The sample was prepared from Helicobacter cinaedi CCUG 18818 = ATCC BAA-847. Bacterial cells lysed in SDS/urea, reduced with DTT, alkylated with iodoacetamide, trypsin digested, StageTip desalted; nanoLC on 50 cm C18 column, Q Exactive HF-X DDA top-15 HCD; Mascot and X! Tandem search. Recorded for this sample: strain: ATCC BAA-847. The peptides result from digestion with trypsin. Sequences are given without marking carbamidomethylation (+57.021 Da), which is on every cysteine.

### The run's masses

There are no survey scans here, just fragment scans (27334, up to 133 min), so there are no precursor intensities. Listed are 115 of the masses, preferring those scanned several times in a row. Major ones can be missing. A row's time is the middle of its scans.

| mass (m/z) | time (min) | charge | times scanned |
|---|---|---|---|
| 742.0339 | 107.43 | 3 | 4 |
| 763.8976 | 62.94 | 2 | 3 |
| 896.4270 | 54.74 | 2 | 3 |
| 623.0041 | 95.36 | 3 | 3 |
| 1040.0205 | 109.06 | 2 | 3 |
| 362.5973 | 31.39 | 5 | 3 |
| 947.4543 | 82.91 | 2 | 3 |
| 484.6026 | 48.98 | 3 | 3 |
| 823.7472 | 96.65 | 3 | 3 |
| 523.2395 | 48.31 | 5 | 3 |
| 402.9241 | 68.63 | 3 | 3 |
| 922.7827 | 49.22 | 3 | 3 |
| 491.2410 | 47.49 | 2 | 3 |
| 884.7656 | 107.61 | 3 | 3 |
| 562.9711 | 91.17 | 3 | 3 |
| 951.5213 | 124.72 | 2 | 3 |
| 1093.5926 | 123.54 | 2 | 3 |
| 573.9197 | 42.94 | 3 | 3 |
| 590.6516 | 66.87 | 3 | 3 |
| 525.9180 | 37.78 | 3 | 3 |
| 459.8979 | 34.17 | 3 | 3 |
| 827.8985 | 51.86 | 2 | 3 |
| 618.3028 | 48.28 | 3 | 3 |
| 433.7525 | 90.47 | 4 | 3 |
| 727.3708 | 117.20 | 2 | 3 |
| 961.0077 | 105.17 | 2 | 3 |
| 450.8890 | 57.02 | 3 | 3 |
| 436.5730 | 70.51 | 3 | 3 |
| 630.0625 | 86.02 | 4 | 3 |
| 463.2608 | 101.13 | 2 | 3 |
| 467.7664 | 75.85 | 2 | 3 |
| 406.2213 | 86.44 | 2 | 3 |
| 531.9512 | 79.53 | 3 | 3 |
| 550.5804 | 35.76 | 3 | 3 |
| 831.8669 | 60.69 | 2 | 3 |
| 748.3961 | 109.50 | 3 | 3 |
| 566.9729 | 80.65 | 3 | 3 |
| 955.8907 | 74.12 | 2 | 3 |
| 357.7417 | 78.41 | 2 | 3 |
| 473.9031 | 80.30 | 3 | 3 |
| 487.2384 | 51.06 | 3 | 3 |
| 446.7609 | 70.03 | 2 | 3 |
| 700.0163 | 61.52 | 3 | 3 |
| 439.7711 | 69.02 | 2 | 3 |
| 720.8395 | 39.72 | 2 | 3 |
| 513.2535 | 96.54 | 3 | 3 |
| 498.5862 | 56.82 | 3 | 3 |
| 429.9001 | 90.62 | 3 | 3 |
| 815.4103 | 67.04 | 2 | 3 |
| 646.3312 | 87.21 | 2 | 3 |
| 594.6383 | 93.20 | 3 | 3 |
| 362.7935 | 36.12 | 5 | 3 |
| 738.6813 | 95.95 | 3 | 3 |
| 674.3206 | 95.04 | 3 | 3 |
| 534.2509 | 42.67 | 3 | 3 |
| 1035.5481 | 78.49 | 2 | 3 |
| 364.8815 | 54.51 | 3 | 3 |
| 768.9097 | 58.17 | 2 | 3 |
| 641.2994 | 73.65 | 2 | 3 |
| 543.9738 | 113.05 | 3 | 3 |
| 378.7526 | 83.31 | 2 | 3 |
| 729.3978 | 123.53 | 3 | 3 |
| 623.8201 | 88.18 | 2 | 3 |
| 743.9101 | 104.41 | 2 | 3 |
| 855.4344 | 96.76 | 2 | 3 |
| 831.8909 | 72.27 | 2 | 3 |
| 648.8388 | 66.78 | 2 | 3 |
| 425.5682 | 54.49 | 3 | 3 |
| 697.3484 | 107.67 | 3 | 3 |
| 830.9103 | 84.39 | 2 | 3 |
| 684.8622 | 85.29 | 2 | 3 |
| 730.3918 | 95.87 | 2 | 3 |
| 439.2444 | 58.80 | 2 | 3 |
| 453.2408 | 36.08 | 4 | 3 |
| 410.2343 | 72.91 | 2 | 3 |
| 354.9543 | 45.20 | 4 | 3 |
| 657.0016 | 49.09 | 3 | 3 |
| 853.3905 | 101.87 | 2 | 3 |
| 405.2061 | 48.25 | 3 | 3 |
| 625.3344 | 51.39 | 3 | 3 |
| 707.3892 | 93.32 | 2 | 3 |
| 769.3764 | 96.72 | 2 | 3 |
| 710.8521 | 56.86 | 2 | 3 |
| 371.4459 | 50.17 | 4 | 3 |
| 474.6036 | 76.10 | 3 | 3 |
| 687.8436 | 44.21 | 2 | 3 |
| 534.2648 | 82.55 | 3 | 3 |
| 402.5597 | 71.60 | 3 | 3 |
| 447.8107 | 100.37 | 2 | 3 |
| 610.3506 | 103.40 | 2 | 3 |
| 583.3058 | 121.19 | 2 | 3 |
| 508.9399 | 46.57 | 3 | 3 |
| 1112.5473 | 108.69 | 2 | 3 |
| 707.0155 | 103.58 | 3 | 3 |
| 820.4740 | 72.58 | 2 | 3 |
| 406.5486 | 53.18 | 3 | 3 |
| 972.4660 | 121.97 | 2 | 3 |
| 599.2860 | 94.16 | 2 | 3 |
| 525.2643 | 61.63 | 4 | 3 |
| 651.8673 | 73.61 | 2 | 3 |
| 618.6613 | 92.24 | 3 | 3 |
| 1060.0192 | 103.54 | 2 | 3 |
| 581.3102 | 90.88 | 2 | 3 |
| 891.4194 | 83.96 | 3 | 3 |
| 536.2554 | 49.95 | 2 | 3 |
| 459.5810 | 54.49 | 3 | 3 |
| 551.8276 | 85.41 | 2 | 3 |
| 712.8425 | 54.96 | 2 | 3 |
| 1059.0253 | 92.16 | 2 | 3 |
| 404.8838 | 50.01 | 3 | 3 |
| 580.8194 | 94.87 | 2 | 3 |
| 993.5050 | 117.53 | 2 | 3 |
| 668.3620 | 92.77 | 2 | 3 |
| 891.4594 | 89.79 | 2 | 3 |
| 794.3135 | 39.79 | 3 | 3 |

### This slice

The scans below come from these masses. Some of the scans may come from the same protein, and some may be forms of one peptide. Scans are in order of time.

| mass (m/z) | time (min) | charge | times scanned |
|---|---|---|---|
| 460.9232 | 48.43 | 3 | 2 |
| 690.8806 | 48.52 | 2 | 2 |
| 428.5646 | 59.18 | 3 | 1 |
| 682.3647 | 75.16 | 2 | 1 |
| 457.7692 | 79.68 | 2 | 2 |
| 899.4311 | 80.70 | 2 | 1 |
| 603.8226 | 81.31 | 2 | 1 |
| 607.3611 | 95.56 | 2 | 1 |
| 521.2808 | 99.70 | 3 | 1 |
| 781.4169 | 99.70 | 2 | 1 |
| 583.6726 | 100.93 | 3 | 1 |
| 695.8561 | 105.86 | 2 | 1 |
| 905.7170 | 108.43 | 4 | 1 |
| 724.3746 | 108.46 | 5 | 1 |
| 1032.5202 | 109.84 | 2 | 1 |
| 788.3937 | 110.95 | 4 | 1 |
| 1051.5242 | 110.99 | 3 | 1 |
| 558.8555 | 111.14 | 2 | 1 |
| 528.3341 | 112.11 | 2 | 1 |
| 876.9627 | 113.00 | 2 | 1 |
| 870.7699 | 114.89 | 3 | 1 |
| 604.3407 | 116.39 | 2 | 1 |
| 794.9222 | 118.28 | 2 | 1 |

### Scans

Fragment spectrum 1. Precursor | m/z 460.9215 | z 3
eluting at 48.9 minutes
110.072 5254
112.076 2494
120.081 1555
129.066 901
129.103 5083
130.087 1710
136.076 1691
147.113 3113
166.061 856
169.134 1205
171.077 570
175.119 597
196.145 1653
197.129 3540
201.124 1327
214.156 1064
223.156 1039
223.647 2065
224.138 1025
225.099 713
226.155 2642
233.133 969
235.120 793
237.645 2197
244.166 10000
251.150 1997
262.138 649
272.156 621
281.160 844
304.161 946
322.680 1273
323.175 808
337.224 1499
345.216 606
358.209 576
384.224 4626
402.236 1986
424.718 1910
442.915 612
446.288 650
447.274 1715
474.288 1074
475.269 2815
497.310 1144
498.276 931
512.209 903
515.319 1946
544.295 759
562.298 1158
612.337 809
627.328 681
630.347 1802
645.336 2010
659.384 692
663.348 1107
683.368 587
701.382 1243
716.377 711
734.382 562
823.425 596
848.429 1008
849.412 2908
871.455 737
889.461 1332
Fragment ions:
mz,ion
110.072,immonium H
129.103,y1-H2O
130.087,y1-NH3
147.113,y1
214.156,a2
223.156,LH-CO internal
224.138,b2-H2O
225.099,HS internal
226.155,y2-H2O
237.645,b4-H2O^2+
244.166,y2
251.150,LH internal
281.160,b5-H2O^2+
337.224,b3-H2O
345.216,y3
384.224,y4-H2O
402.236,y4
424.718,b8-H2O^2+
474.288,b4-H2O
475.269,b4-NH3
497.310,y5-H2O
515.319,y5
562.298,b5-NH3
612.337,y6-H2O
630.347,y6
663.348,b6-NH3
683.368,y7-H2O
701.382,y7
734.382,b7-NH3
848.429,b8-H2O
849.412,b8-NH3
871.455,y9-H2O
889.461,y9
Shortlist:
- QILHSTADLGTPK, almost certain

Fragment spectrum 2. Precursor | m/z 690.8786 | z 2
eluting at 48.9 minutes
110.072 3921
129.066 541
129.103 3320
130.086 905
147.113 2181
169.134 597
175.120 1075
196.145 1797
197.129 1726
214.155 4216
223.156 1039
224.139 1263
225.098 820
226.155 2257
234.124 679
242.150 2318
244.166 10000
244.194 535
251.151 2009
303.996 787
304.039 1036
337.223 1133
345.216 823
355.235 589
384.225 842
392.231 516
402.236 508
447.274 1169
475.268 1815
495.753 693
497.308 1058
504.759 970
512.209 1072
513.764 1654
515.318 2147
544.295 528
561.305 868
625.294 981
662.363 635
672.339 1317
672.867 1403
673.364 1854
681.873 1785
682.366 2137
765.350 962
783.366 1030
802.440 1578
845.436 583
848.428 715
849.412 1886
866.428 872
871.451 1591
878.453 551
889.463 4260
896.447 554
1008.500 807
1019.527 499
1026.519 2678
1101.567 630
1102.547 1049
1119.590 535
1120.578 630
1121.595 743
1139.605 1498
The same neutral mass as scan 1, in a different charge state and at about the same time. Recurring here: scan 1's y1, y2, y3, y4, y5 and y9.
Fragment ions:
mz,ion
110.072,immonium H
129.103,y1-H2O
130.086,y1-NH3
147.113,y1
214.155,a2
223.156,LH-CO internal
224.139,b2-H2O
225.098,HS internal
226.155,y2-H2O
242.150,b2
244.166,y2
251.151,LH internal
337.223,b3-H2O
345.216,y3
355.235,b3
384.225,y4-H2O
402.236,y4
475.268,b4-NH3
497.308,y5-H2O
504.759,y10-H2O^2+
513.764,y10^2+
515.318,y5
662.363,b6-H2O
681.873,prec-H2O^2+
682.366,prec-NH3^2+
802.440,y8
848.428,b8-H2O
849.412,b8-NH3
866.428,b8
871.451,y9-H2O
889.463,y9
1008.500,y10-H2O
1019.527,b10-NH3
1026.519,y10
1119.590,b11-H2O
1121.595,y11-H2O
1139.605,y11
Shortlist:
- QILHSTADLGTPK, almost certain

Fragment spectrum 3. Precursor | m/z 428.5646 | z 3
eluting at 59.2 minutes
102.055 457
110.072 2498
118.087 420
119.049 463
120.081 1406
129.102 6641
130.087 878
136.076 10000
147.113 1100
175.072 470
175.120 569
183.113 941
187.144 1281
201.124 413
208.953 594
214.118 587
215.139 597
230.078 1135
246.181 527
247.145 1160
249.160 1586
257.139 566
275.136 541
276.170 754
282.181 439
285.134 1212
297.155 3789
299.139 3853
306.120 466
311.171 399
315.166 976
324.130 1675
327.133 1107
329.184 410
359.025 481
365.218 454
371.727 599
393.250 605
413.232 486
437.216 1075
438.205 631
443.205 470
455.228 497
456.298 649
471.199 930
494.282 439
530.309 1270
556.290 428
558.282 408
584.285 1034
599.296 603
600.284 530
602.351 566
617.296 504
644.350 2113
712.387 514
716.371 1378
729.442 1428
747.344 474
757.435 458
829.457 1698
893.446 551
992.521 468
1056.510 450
Fragment ions:
mz,ion
102.055,immonium E
110.072,immonium H
118.087,y1
120.081,immonium F
136.076,immonium Y
246.181,y2
275.136,b2-NH3
306.120,GEH-H2O internal
324.130,GEH internal
393.250,y3
413.232,HFK internal
437.216,b3-H2O
438.205,b3-NH3
455.228,b3
471.199,GEHF internal
530.309,y4
716.371,y6
829.457,y7
992.521,y8
Shortlist:
- KYYLGEHFKV, almost certain

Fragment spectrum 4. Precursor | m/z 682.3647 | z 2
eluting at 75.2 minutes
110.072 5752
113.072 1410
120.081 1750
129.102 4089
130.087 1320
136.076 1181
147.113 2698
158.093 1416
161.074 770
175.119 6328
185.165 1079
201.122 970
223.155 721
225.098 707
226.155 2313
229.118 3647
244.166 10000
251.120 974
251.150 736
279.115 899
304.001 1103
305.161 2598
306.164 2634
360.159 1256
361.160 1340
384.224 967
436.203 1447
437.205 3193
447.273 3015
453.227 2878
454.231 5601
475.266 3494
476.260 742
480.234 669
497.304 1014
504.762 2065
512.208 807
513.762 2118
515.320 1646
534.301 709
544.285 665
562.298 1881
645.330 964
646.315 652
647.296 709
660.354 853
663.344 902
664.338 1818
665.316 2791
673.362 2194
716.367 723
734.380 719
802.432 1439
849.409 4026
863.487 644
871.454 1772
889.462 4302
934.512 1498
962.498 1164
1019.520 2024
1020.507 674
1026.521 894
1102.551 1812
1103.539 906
Compared with scan 2, this peptide measures about 17.03 Da lighter. The peaks in common include that scan's y1, y2, y5, y8, y9, y10 and y10^2+. Shifted by that mass: scan 2's b8 to 849.409.
Fragment ions:
mz,ion
110.072,immonium H
129.102,y1-H2O
130.087,y1-NH3
147.113,y1
201.122,DL-CO internal
223.155,LH-CO internal
225.098,HS internal
226.155,y2-H2O
229.118,DL internal
244.166,y2
251.150,LH internal
384.224,y4-H2O
447.273,a4
475.266,b4
497.304,y5-H2O
504.762,y10-H2O^2+
513.762,y10^2+
515.320,y5
534.301,a5
544.285,b5-H2O
562.298,b5
645.330,b6-H2O
646.315,b6-NH3
663.344,b6
673.362,prec-H2O^2+
716.367,b7-H2O
734.380,b7
802.432,y8
849.409,b8
871.454,y9-H2O
889.462,y9
962.498,b9
1019.520,b10
1026.521,y10
1102.551,b11-H2O
1103.539,b11-NH3
Shortlist:
- [-17.0265]-QILHSTADLGTPK, almost certain

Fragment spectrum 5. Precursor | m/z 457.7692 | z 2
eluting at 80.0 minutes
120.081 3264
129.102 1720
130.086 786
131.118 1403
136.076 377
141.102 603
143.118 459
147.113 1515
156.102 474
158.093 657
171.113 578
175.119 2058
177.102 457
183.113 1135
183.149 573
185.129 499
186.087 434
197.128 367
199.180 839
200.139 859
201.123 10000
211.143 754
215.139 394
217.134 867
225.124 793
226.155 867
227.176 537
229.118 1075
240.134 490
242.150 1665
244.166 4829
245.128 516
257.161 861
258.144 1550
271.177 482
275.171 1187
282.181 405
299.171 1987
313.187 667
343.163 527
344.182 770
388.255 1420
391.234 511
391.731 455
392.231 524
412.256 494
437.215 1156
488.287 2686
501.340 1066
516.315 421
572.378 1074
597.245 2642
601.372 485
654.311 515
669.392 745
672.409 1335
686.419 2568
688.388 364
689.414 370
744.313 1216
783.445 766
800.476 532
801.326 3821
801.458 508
Fragment ions:
mz,ion
129.102,y1-H2O
130.086,y1-NH3
147.113,y1
201.123,a2
229.118,b2
257.161,y2-H2O
258.144,y2-NH3
275.171,y2
299.171,LNA internal
343.163,b3
388.255,y3
412.256,LNAL internal
501.340,y4
572.378,y5
669.392,y6-NH3
686.419,y6
Shortlist:
- DLNALLQK, highly likely

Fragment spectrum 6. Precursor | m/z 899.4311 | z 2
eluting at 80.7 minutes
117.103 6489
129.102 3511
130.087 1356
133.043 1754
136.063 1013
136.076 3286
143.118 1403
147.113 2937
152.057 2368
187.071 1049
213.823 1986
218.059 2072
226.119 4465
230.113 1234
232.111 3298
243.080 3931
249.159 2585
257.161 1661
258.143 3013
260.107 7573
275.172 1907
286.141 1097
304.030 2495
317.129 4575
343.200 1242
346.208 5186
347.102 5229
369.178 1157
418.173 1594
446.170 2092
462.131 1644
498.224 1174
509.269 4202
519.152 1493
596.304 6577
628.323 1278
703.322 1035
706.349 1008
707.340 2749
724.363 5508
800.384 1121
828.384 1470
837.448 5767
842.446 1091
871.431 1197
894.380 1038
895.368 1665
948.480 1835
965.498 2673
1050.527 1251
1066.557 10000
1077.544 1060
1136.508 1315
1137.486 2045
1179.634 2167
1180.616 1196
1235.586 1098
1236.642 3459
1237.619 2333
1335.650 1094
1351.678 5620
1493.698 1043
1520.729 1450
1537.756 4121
Fragment ions:
mz,ion
129.102,y1-H2O
130.087,y1-NH3
133.043,immonium C(cam)
136.076,immonium Y
147.113,y1
187.071,GE internal
218.059,CG internal
230.113,TQ internal
232.111,a2
257.161,y2-H2O
258.143,y2-NH3
260.107,b2
275.172,y2
286.141,N[+0.9840]GI internal
317.129,b3
343.200,ITQ internal
346.208,y3
347.102,CGE internal
418.173,a4
446.170,b4
462.131,CGEN[+0.9840] internal
509.269,y4
596.304,y5
706.349,y6-H2O
707.340,y6-NH3
724.363,y6
837.448,y7
948.480,y8-NH3
965.498,y8
1066.557,y9
1179.634,y10
1236.642,y11
1351.678,y12
1520.729,y14-NH3
1537.756,y14
Shortlist:
- VCGEN[+0.9840]GITQLQSYAQK at M+1, highly likely

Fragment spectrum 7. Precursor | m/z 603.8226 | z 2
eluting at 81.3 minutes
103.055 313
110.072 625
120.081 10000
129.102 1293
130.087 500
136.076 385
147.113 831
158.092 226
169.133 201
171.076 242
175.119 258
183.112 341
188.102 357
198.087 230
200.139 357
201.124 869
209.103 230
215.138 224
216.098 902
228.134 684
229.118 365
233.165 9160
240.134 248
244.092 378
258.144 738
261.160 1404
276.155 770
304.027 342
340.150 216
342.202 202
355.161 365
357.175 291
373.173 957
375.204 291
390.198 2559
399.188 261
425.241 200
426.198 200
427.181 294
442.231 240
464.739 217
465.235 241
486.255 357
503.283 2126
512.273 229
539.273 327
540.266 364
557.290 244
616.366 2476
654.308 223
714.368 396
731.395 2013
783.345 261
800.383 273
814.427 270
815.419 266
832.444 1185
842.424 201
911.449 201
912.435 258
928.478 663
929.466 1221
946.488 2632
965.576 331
Fragment ions:
mz,ion
129.102,y1-H2O
130.087,y1-NH3
147.113,y1
183.112,b2-H2O
201.124,b2
261.160,y2
373.173,y3-NH3
390.198,y3
464.739,b8-H2O^2+
465.235,b8-NH3^2+
486.255,KLDE internal
928.478,b8-H2O
929.466,b8-NH3
946.488,b8
Shortlist:
- LSM[+15.9949]LKLDENK, less likely

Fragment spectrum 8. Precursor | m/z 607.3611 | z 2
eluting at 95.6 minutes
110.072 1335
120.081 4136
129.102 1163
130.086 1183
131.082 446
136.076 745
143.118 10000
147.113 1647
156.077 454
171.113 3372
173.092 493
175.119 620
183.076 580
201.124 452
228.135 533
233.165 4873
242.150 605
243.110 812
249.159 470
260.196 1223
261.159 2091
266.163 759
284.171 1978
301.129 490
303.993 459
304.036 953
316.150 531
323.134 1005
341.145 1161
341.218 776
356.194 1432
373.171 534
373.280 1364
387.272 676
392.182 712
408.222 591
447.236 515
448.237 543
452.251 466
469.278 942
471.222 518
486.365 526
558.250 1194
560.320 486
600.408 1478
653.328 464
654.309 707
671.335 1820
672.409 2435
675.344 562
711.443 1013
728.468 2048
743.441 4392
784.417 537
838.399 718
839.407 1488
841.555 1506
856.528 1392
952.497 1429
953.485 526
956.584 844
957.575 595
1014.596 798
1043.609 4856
Fragment ions:
mz,ion
129.102,y1-H2O
130.086,y1-NH3
143.118,a2
147.113,y1
171.113,b2
260.196,y2
316.150,SDI internal
341.218,NII internal
356.194,IQN internal
373.171,b4
373.280,y3
469.278,IQNI internal
471.222,DIQN internal
486.365,y4
600.408,y5
711.443,y6-NH3
728.468,y6
841.555,y7
956.584,y8
1043.609,y9
Shortlist:
- AVSDIQNIILK, almost certain

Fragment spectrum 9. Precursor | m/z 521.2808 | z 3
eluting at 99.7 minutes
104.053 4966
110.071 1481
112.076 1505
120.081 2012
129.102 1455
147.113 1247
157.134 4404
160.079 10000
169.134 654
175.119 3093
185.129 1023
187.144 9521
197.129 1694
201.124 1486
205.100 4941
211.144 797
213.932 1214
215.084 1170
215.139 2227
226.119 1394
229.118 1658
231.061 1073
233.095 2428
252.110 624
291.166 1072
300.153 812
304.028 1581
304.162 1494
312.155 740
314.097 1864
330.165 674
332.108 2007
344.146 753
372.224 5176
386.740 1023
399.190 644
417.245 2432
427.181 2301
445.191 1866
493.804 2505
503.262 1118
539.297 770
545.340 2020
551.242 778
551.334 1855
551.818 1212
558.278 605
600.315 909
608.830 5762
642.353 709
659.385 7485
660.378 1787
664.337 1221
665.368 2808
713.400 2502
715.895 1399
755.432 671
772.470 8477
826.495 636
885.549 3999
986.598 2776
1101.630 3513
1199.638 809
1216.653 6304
Fragment ions:
mz,ion
104.053,immonium M
175.119,y1
187.144,TI-CO internal
197.129,TI-H2O internal
201.124,ID-CO internal
205.100,a2
215.084,b2-H2O
215.139,TI internal
229.118,ID internal
231.061,DD internal
233.095,b2
304.162,y2
312.155,TID-H2O internal
314.097,DDT-H2O internal
330.165,TID internal
332.108,DDT internal
344.146,IDD internal
386.740,y6^2+
417.245,y3
445.191,TIDD internal
493.804,y8^2+
545.340,y4
600.315,y10-NH3^2+
608.830,y10^2+
642.353,y5-NH3
659.385,y5
665.368,y11^2+
715.895,y12^2+
755.432,y6-NH3
772.470,y6
885.549,y7
986.598,y8
1101.630,y9
1199.638,y10-NH3
1216.653,y10
Shortlist:
- MTIDDTLLNKLER, almost certain
Likely also present: ALDIAHNLPLMPGAK (3+, m/z 520.96): y1 147.113, b2 185.129, b3 300.153, y4 372.224, y5 503.262, y7 713.400

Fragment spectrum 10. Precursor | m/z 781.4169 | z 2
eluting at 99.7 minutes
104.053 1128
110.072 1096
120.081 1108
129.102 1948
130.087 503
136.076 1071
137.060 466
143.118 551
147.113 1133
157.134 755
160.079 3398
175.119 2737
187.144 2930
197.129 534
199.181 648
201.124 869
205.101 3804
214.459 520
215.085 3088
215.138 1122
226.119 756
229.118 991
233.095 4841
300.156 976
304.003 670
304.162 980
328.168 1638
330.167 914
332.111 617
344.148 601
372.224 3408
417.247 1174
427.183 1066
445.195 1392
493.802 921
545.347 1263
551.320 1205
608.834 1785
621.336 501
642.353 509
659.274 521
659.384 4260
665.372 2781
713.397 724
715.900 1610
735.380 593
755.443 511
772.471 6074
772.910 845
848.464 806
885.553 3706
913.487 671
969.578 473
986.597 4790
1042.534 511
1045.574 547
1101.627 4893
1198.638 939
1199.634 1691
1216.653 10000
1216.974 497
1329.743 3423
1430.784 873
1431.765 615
Same neutral mass as scan 9, at another charge and at about the same time. Shared peaks include that scan's y7, y8, y8^2+, y9, y10, y10^2+, y11^2+ and y12^2+.
Fragment ions:
mz,ion
104.053,immonium M
175.119,y1
187.144,TI-CO internal
197.129,TI-H2O internal
201.124,ID-CO internal
205.101,a2
215.085,b2-H2O
215.138,TI internal
229.118,ID internal
233.095,b2
304.162,y2
328.168,b3-H2O
330.167,TID internal
332.111,DDT internal
344.148,IDD internal
417.247,y3
445.195,TIDD internal
493.802,y8^2+
545.347,y4
551.320,y9^2+
608.834,y10^2+
642.353,y5-NH3
659.274,b6-H2O
659.384,y5
665.372,y11^2+
715.900,y12^2+
755.443,y6-NH3
772.471,y6
772.910,prec-NH3^2+
885.553,y7
969.578,y8-NH3
986.597,y8
1101.627,y9
1198.638,y10-H2O
1199.634,y10-NH3
1216.653,y10
1329.743,y11
1430.784,y12
Shortlist:
- MTIDDTLLNKLER, almost certain
Likely also present: ALDIAHNLPLMPGAK (2+, m/z 780.93): y1 147.113, b3 300.156, y4 372.224, b6 621.336, y7 713.397, b7 735.380, b8 848.464

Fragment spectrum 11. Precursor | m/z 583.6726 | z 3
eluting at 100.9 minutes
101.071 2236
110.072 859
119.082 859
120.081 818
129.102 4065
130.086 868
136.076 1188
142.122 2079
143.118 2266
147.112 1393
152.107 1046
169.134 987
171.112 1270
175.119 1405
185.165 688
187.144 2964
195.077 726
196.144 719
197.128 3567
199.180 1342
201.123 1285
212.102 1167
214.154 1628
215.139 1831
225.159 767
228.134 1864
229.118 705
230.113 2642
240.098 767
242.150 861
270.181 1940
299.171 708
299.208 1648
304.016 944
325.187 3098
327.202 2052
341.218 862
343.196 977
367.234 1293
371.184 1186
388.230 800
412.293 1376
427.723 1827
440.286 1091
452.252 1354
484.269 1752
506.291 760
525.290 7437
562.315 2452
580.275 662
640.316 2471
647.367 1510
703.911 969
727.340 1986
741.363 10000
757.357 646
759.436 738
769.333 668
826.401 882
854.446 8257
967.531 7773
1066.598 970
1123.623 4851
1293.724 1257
Fragment ions:
mz,ion
101.071,immonium Q
110.072,immonium H
143.118,LG-CO internal
171.112,LG internal
175.119,y1
187.144,a2
197.128,b2-H2O
212.102,TQ-H2O internal
214.154,QL-CO internal
215.139,b2
228.134,GIG internal
230.113,TQ internal
242.150,QL internal
270.181,IGV internal
299.171,QLG internal
325.187,b3-H2O
327.202,GIGV internal
341.218,LGIG internal
343.196,b3
371.184,y6^2+
388.230,y3
427.723,y7^2+
484.269,y8^2+
525.290,y4
562.315,y10^2+
640.316,y5
647.367,y12^2+
703.911,y13^2+
741.363,y6
854.446,y7
967.531,y8
1066.598,y9
1123.623,y10
1293.724,y12
Shortlist:
- LTQLGIGVLITDHNVR, almost certain

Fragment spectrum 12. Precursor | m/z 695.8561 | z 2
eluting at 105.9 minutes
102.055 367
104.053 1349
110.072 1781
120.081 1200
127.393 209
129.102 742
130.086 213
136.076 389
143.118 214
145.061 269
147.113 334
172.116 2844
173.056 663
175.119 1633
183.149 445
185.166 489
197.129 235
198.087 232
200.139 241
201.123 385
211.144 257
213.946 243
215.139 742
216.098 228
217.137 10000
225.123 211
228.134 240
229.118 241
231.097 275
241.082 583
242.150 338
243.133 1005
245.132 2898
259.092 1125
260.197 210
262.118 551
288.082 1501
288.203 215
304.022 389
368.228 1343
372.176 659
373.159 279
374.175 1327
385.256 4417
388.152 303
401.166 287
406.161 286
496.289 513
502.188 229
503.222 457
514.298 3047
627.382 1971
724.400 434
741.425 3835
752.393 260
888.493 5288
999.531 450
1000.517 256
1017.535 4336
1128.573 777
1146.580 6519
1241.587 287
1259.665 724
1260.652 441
Fragment ions:
mz,ion
102.055,immonium E
104.053,immonium M
120.081,immonium F
175.119,y1
183.149,PI-CO internal
200.139,NI-CO internal
211.144,PI internal
215.139,LE-CO internal
217.137,a2
225.123,LE-H2O internal
228.134,NI internal
231.097,EE-CO internal
241.082,EE-H2O internal
243.133,LE internal
245.132,b2
259.092,EE internal
262.118,FN internal
288.203,y2
368.228,y3-NH3
372.176,LEE internal
374.175,b3
385.256,y3
388.152,EEF-H2O internal
406.161,EEF internal
496.289,y4-H2O
503.222,b4
514.298,y4
627.382,y5
724.400,y6-NH3
741.425,y6
888.493,y7
999.531,y8-H2O
1000.517,y8-NH3
1017.535,y8
1128.573,y9-H2O
1146.580,y9
1259.665,y10
Shortlist:
- MLEEFNIEPIR, almost certain

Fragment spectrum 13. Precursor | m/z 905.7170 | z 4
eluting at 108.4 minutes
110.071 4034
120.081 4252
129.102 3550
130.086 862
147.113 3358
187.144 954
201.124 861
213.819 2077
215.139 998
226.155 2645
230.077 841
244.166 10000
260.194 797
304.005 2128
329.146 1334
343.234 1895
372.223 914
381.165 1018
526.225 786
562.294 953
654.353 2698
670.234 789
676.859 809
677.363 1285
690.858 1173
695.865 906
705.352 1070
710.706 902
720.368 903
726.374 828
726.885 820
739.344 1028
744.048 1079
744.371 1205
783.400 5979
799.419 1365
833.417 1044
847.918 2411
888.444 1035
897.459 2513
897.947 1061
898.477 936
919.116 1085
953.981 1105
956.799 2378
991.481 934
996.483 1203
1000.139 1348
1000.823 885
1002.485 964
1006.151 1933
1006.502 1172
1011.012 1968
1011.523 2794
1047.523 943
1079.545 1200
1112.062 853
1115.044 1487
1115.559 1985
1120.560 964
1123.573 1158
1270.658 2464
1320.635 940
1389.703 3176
Fragment ions:
mz,ion
110.071,immonium H
120.081,immonium F
129.102,y1-H2O
130.086,y1-NH3
147.113,y1
226.155,y2-H2O
230.077,DN internal
244.166,y2
343.234,y3
526.225,PNAQD internal
562.294,b10^2+
654.353,b6
690.858,b13^2+
726.374,b14^2+
783.400,b7
799.419,y14^2+
847.918,b16^2+
888.444,b17-H2O^2+
897.459,b17^2+
953.981,b18^2+
956.799,b27^3+
1011.012,b19^2+
1011.523,y18-NH3^2+
1079.545,b20^2+
1123.573,b10
1389.703,y12
Shortlist:
- TPLRADEPKDSGIAQDVLNHAPNAQDNFFIVPK at M+2, highly likely

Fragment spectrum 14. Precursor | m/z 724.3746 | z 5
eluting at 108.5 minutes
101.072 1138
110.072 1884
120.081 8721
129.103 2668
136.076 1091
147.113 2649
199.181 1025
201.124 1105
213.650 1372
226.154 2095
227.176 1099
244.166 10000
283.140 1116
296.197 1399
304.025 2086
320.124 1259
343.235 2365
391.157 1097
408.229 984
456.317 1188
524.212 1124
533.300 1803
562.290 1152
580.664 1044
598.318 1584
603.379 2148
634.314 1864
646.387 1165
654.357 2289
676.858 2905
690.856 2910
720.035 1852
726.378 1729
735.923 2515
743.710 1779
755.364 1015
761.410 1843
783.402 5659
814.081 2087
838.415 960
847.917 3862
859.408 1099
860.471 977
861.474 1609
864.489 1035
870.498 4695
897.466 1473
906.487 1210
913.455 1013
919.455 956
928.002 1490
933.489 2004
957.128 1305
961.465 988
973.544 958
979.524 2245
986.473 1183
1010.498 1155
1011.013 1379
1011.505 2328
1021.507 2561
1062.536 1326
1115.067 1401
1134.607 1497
Fragment ions:
mz,ion
101.072,immonium Q
110.072,immonium H
120.081,immonium F
129.103,y1-H2O
147.113,y1
226.154,y2-H2O
244.166,y2
283.140,APN internal
343.235,y3
408.229,FFI internal
456.317,y4
524.212,DNFF internal
562.290,b10^2+
598.318,PKDSGI internal
603.379,y5
634.314,b12^2+
654.357,b6
690.856,b13^2+
720.035,b20^3+
726.378,b14^2+
743.710,b21^3+
783.402,b7
814.081,b23^3+
847.917,b16^2+
864.489,y7
897.466,b17^2+
913.455,y25^3+
979.524,y8
1011.013,b19^2+
1011.505,y18-NH3^2+
1115.067,b21^2+
Shortlist:
- TPLRADEPKDSGIAQDVLNHAPNAQDNFFIVPK, almost certain

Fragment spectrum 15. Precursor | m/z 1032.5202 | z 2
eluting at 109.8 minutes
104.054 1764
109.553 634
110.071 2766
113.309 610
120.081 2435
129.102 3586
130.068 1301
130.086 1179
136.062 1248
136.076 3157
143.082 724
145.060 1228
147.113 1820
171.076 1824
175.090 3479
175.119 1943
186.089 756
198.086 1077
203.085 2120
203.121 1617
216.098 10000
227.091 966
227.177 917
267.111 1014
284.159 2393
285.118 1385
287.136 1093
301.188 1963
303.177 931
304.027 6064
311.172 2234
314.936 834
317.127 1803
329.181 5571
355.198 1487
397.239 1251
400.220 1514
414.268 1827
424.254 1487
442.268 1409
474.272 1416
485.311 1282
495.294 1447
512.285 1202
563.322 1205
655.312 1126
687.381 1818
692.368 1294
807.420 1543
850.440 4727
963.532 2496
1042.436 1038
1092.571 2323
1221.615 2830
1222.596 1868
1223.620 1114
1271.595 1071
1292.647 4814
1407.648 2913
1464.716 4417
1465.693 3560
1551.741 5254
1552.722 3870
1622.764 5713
Fragment ions:
mz,ion
136.076,immonium Y
145.060,b2
175.119,y1
198.086,b3-H2O
216.098,b3
227.177,LL internal
301.188,a4
311.172,b4-H2O
329.181,b4
414.268,a5
424.254,b5-H2O
442.268,b5
495.294,b6-H2O
687.381,y6
850.440,y7
963.532,y8
1092.571,y9
1221.615,y10
1292.647,y11
1464.716,y13
1551.741,y14
1622.764,y15
Shortlist:
- SGALLASGN[+0.9840]AEEIYGNELVR, almost certain

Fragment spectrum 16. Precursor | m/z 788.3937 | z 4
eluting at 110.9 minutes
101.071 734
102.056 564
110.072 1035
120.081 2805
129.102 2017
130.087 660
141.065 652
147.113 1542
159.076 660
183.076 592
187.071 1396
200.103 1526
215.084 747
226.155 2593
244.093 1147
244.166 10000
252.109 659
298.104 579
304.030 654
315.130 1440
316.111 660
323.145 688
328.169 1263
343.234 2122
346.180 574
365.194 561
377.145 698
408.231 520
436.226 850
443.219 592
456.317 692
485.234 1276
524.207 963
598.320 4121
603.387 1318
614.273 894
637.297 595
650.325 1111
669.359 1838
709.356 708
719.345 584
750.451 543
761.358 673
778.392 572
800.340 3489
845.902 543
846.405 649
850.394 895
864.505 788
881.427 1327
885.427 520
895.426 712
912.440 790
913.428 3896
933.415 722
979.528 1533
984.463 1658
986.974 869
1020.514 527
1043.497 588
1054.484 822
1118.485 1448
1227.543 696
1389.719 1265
Compared with scan 14, this peptide measures about 467.29 Da lighter. Recurring here: scan 14's y1, y2, y3, y4, y5, y7 and y8. Shifted by that mass, divided by the ion's charge: scan 14's b6 to 187.071 (b2 here), b7 to 316.111 (b3 here), b16^2+ to 614.273 (b12^2+ here), b21^2+ to 881.427 (b17^2+ here).
Fragment ions:
mz,ion
101.071,immonium Q
102.056,immonium E
110.072,immonium H
120.081,immonium F
129.102,y1-H2O
130.087,y1-NH3
147.113,y1
159.076,a2
187.071,b2
200.103,AQ internal
226.155,y2-H2O
244.093,QD internal
244.166,y2
252.109,NH internal
298.104,b3-H2O
315.130,AQD internal
316.111,b3
323.145,NHA internal
343.234,y3
365.194,LNH internal
377.145,DNF internal
408.231,FFI internal
456.317,y4
485.234,PKDSG internal
598.320,PKDSGI internal
603.387,y5
614.273,b12^2+
750.451,y6
800.340,b8
845.902,b16^2+
846.405,b16^2+ 13C
864.505,y7
881.427,b17^2+
885.427,a9
895.426,b9-H2O
913.428,b9
979.528,y8
984.463,b10
986.974,b19^2+
1227.543,b12
1389.719,y12
Shortlist:
- ADEPKDSGIAQDVLNHAPNAQDNFFIVPK, almost certain

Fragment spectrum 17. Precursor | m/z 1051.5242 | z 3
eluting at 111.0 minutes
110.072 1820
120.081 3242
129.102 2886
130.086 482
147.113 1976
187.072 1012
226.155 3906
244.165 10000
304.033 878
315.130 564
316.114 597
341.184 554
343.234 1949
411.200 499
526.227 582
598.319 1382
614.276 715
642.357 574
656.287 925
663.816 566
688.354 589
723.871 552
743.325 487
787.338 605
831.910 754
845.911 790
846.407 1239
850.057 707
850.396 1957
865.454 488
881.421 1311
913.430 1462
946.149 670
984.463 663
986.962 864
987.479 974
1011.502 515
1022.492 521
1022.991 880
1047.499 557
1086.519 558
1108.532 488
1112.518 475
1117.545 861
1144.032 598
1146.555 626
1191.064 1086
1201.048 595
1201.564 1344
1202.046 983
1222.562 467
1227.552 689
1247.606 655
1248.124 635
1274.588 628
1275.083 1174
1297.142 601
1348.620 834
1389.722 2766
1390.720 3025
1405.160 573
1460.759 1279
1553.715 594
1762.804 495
Fragment ions:
mz,ion
110.072,immonium H
120.081,immonium F
129.102,y1-H2O
130.086,y1-NH3
147.113,y1
187.072,b2
226.155,y2-H2O
244.165,y2
315.130,AQD internal
316.114,b3
341.184,PKD internal
343.234,y3
411.200,PNAQ internal
526.227,PNAQD internal
598.319,PKDSGI internal
614.276,b12^2+
656.287,b6
663.816,b13^2+
743.325,b7
845.911,b16^2+
846.407,b16^2+ 13C
881.421,b17^2+
913.430,b9
984.463,b10
986.962,b19^2+
1011.502,y18-NH3^2+
1022.492,b20^2+
1022.991,b20^2+ 13C
1086.519,b21^2+
1112.518,b11
1144.032,b22^2+
1201.048,b23^2+
1227.552,b12
1248.124,y23^2+
1274.588,b24^2+
1275.083,b24^2+ 13C
1297.142,y24-NH3^2+
1389.722,y12
1390.720,y12 13C
1460.759,y13
1553.715,b15
Shortlist:
- ADEPKDSGIAQDVLNHAPNAQDNFFIVPK at M+2, almost certain

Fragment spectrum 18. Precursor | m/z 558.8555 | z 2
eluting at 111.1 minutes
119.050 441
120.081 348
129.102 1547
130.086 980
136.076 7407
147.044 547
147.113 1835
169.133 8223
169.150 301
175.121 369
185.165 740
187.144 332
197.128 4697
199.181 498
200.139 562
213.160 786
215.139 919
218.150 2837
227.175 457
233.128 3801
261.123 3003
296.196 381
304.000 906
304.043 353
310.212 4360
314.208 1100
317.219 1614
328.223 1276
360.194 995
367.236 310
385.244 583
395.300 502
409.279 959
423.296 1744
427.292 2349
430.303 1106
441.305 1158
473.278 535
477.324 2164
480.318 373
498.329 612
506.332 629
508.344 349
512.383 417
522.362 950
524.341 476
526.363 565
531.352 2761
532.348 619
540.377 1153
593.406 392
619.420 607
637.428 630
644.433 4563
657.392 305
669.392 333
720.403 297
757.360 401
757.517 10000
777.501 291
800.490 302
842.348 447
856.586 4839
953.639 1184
Fragment ions:
mz,ion
129.102,y1-H2O
130.086,y1-NH3
136.076,immonium Y
147.113,y1
169.133,PV-CO internal
185.165,VL-CO internal
187.144,IT-CO internal
197.128,PV internal
199.181,LI-CO internal
200.139,y2-H2O
213.160,VL internal
215.139,IT internal
218.150,y2
227.175,LI internal
233.128,a2
261.123,b2
310.212,PVL internal
314.208,y6-NH3^2+
317.219,y3
328.223,LIT internal
360.194,b3
385.244,TLVA internal
423.296,PVLI internal
427.292,VLIT internal
430.303,y4
441.305,LITL internal
473.278,b4
477.324,y9^2+
524.341,PVLIT internal
531.352,y5
637.428,PVLITL internal
644.433,y6
669.392,b6-H2O
757.517,y7
800.490,b7
856.586,y8
953.639,y9
Shortlist:
- YPVLITLVAK, almost certain

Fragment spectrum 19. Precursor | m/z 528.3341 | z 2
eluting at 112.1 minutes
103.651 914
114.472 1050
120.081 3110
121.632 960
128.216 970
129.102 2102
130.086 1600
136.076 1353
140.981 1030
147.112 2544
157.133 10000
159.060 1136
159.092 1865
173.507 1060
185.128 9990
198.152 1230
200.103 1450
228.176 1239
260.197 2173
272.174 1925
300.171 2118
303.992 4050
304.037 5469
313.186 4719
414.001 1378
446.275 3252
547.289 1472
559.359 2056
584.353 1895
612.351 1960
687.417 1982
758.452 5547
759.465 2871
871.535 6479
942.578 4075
Fragment ions:
mz,ion
129.102,y1-H2O
130.086,y1-NH3
147.112,y1
157.133,a2
159.092,immonium W
185.128,b2
200.103,AQ internal
260.197,y2
272.174,IW-CO internal
300.171,IW internal
313.186,LAQ internal
446.275,y3
559.359,y4
687.417,y5
758.452,y6
871.535,y7
942.578,y8
Shortlist:
- IALAQIWLK, almost certain

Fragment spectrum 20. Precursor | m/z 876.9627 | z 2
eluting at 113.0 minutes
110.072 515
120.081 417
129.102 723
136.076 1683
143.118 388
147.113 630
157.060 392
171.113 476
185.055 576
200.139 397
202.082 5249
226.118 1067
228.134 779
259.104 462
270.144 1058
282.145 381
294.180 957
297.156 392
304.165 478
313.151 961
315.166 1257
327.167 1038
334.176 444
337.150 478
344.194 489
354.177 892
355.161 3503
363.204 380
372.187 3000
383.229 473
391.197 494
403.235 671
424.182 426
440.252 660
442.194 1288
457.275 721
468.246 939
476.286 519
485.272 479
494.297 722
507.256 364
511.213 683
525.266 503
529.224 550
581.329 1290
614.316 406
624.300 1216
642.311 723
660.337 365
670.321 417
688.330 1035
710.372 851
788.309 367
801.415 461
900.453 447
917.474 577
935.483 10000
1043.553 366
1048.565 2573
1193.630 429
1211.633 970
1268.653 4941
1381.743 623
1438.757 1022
Fragment ions:
mz,ion
120.081,immonium F
129.102,y1-H2O
136.076,immonium Y
143.118,LG-CO internal
147.113,y1
171.113,LG internal
185.055,b2-NH3
200.139,NL-CO internal
202.082,b2
226.118,PQ internal
228.134,NL internal
294.180,y2
297.156,b3-H2O
315.166,b3
334.176,IGY internal
344.194,a4
354.177,b4-H2O
355.161,b4-NH3
372.187,b4
391.197,GIGY internal
442.194,PQES internal
457.275,a5
468.246,y8^2+
476.286,y4-H2O
485.272,b5
494.297,y4
525.266,b6-NH3
529.224,PQESS internal
581.329,y5
642.311,PQESSI internal
688.330,b7-NH3
710.372,y6
801.415,b8-NH3
917.474,y8-H2O
935.483,y8
1043.553,b10
1048.565,y9
1193.630,y10-H2O
1211.633,y10
1268.653,y11
1381.743,y12
1438.757,y13
Shortlist:
- SNLGIGYLPQESSIFK, almost certain

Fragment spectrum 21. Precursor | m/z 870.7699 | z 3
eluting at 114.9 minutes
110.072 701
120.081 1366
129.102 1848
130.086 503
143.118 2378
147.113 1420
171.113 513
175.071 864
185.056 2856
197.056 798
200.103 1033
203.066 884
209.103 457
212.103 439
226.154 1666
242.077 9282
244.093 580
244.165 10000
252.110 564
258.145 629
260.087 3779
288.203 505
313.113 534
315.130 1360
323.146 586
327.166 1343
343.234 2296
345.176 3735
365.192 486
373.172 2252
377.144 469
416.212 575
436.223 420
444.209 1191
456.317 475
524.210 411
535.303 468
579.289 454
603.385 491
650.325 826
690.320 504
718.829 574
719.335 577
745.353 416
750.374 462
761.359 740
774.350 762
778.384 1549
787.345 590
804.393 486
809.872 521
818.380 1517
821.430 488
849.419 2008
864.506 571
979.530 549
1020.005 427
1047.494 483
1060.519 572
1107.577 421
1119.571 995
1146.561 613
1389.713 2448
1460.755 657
Relative to scan 16, this peptide measures about 540.26 Da lighter. The peaks in common include scan 16's y1, y2, y3, y4, y5, y8 and y12. Shifted by that mass: scan 16's b8 to 260.087 (b3 here), b9 to 373.172 (b4 here), b10 to 444.209 (b5 here).
Fragment ions:
mz,ion
110.072,immonium H
120.081,immonium F
129.102,y1-H2O
130.086,y1-NH3
143.118,GI-CO internal
147.113,y1
171.113,GI internal
175.071,a2
185.056,b2-H2O
200.103,AQ internal
203.066,b2
209.103,HA internal
212.103,PN internal
226.154,y2-H2O
242.077,b3-H2O
244.093,QD internal
244.165,y2
252.110,NH internal
258.145,SGI internal
260.087,b3
315.130,AQD internal
323.146,NHA internal
343.234,y3
345.176,a4
365.192,LNH internal
373.172,b4
377.144,DNF internal
416.212,a5
444.209,b5
456.317,y4
524.210,DNFF internal
603.385,y5
979.530,y8
1107.577,y9
1119.571,y20^2+
1389.713,y12
1460.755,y13
Shortlist:
- DSGIAQDVLNHAPNAQDNFFIVPK, almost certain

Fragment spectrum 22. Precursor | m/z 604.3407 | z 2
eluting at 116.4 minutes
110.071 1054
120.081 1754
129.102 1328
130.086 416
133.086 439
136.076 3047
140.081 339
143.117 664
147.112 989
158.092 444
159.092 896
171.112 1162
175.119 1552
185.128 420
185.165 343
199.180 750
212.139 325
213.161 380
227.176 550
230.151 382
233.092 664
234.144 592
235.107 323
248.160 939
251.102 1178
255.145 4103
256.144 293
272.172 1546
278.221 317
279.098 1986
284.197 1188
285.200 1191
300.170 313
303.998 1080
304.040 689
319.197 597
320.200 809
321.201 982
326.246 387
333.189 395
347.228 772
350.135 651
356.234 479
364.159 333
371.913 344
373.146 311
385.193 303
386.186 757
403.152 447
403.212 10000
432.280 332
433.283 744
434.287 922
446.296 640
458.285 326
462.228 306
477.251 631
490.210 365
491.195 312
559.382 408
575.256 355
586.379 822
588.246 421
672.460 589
Fragment ions:
mz,ion
129.102,y1-H2O
130.086,y1-NH3
136.076,immonium Y
147.112,y1
159.092,immonium W
234.144,y2
251.102,a2
279.098,b2
347.228,y3
350.135,b3
446.296,y4
559.382,y5
672.460,y6
Shortlist:
- YDAWLIVLSK, almost certain

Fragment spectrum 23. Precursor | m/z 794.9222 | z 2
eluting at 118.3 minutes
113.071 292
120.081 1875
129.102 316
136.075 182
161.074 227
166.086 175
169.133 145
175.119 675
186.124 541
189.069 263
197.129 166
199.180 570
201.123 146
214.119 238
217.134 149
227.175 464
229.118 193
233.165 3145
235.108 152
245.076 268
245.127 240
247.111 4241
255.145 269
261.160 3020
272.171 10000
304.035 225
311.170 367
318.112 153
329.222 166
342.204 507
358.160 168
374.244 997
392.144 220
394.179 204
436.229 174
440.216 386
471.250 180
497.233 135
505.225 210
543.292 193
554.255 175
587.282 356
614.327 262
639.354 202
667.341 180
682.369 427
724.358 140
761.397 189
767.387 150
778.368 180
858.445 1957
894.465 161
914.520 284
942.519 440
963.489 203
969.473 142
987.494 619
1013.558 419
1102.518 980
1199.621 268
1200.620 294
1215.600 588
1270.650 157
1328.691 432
Fragment ions:
mz,ion
120.081,immonium F
175.119,y1
199.180,IL-CO internal
201.123,LD-CO internal
217.134,PF-CO internal
227.175,IL internal
229.118,LD internal
233.165,a2
245.076,DE internal
245.127,PF internal
255.145,y2-NH3
261.160,b2
272.171,y2
342.204,LLD internal
358.160,LDE internal
374.244,b3
543.292,y5
587.282,PFAGVD internal
614.327,y6
761.397,y7
858.445,y8
969.473,y9-H2O
987.494,y9
1102.518,y10
1215.600,y11
1328.691,y12
Shortlist:
- FILLDEPFAGVDPR, almost certain
Likely also present: GMEAGEAFIFVNFR (2+, m/z 794.38): b2 189.069, b3 318.112, y3 436.229, y5 682.369, y7 942.519, y8 1013.558, y10 1199.621

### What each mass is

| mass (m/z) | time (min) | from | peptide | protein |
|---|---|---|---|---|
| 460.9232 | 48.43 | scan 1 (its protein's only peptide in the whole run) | QILHSTADLGTPK | thiF (rests on one peptide) |
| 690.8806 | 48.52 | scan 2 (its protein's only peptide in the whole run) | QILHSTADLGTPK | thiF (rests on one peptide) |
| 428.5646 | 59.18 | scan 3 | KYYLGEHFKV | yhbG |
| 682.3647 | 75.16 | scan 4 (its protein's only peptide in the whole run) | [-17.0265]-QILHSTADLGTPK | thiF (rests on one peptide) |
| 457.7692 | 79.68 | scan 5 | DLNALLQK | Integral membrane protein (A0AAI8QG59) |
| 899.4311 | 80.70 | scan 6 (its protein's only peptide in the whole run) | VCGEN[+0.9840]GITQLQSYAQK at M+1 | thiF (rests on one peptide) |
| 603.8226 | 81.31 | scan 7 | LSM[+15.9949]LKLDENK (only a guess) | gatC, if the peptide is right |
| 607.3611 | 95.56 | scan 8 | AVSDIQNIILK | yhbG |
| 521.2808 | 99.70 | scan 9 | MTIDDTLLNKLER | gatC |
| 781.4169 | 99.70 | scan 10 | MTIDDTLLNKLER | gatC |
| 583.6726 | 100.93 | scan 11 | LTQLGIGVLITDHNVR | yhbG |
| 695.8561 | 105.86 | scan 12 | MLEEFNIEPIR | yhbG |
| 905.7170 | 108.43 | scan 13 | TPLRADEPKDSGIAQDVLNHAPNAQDNFFIVPK at M+2 | gatC |
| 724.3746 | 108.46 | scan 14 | TPLRADEPKDSGIAQDVLNHAPNAQDNFFIVPK | gatC |
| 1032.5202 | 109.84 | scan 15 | SGALLASGN[+0.9840]AEEIYGNELVR | yhbG |
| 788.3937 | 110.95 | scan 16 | ADEPKDSGIAQDVLNHAPNAQDNFFIVPK | gatC |
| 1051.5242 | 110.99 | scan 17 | ADEPKDSGIAQDVLNHAPNAQDNFFIVPK at M+2 | gatC |
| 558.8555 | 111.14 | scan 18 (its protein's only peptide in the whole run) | YPVLITLVAK | Uncharacterized protein (A0AAI8MLP3) (rests on one peptide) |
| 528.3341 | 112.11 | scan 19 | IALAQIWLK | Integral membrane protein (A0AAI8QG59) |
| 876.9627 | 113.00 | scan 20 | SNLGIGYLPQESSIFK | yhbG |
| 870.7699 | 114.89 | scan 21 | DSGIAQDVLNHAPNAQDNFFIVPK | gatC |
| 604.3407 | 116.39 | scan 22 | YDAWLIVLSK | Integral membrane protein (A0AAI8QG59) |
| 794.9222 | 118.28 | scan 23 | FILLDEPFAGVDPR | yhbG |

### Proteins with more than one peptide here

- Scans 1, 2, 4 and 6: 2 peptides of Molybdopterin-synthase adenylyltransferase (thiF, A0AAI8QFS2). These scans cover residues 74-86 and 247-262 of its 266 residues.
- Scans 3, 8, 11, 12, 15, 20 and 23: 7 peptides of ABC-transporter ATP-binding protein (yhbG, A0AAI8MKP1). These scans cover residues 76-91, 120-130, 157-197 and 211-240 of its 240 residues.
- Scans 5, 19 and 22: 3 peptides of Integral membrane protein (HCBAA847_0088, A0AAI8QG59). These scans cover residues 70-77, 82-90 and 92-101 of its 190 residues.
- Scans 9, 10, 13, 14, 16, 17 and 21: 4 peptides of Aspartyl/glutamyl-tRNA(Asn/Gln) amidotransferase subunit C (gatC, A0AAI8QHW7). These scans cover residues 1-13 and 57-89 of its 92 residues. Scan 7 may belong here too.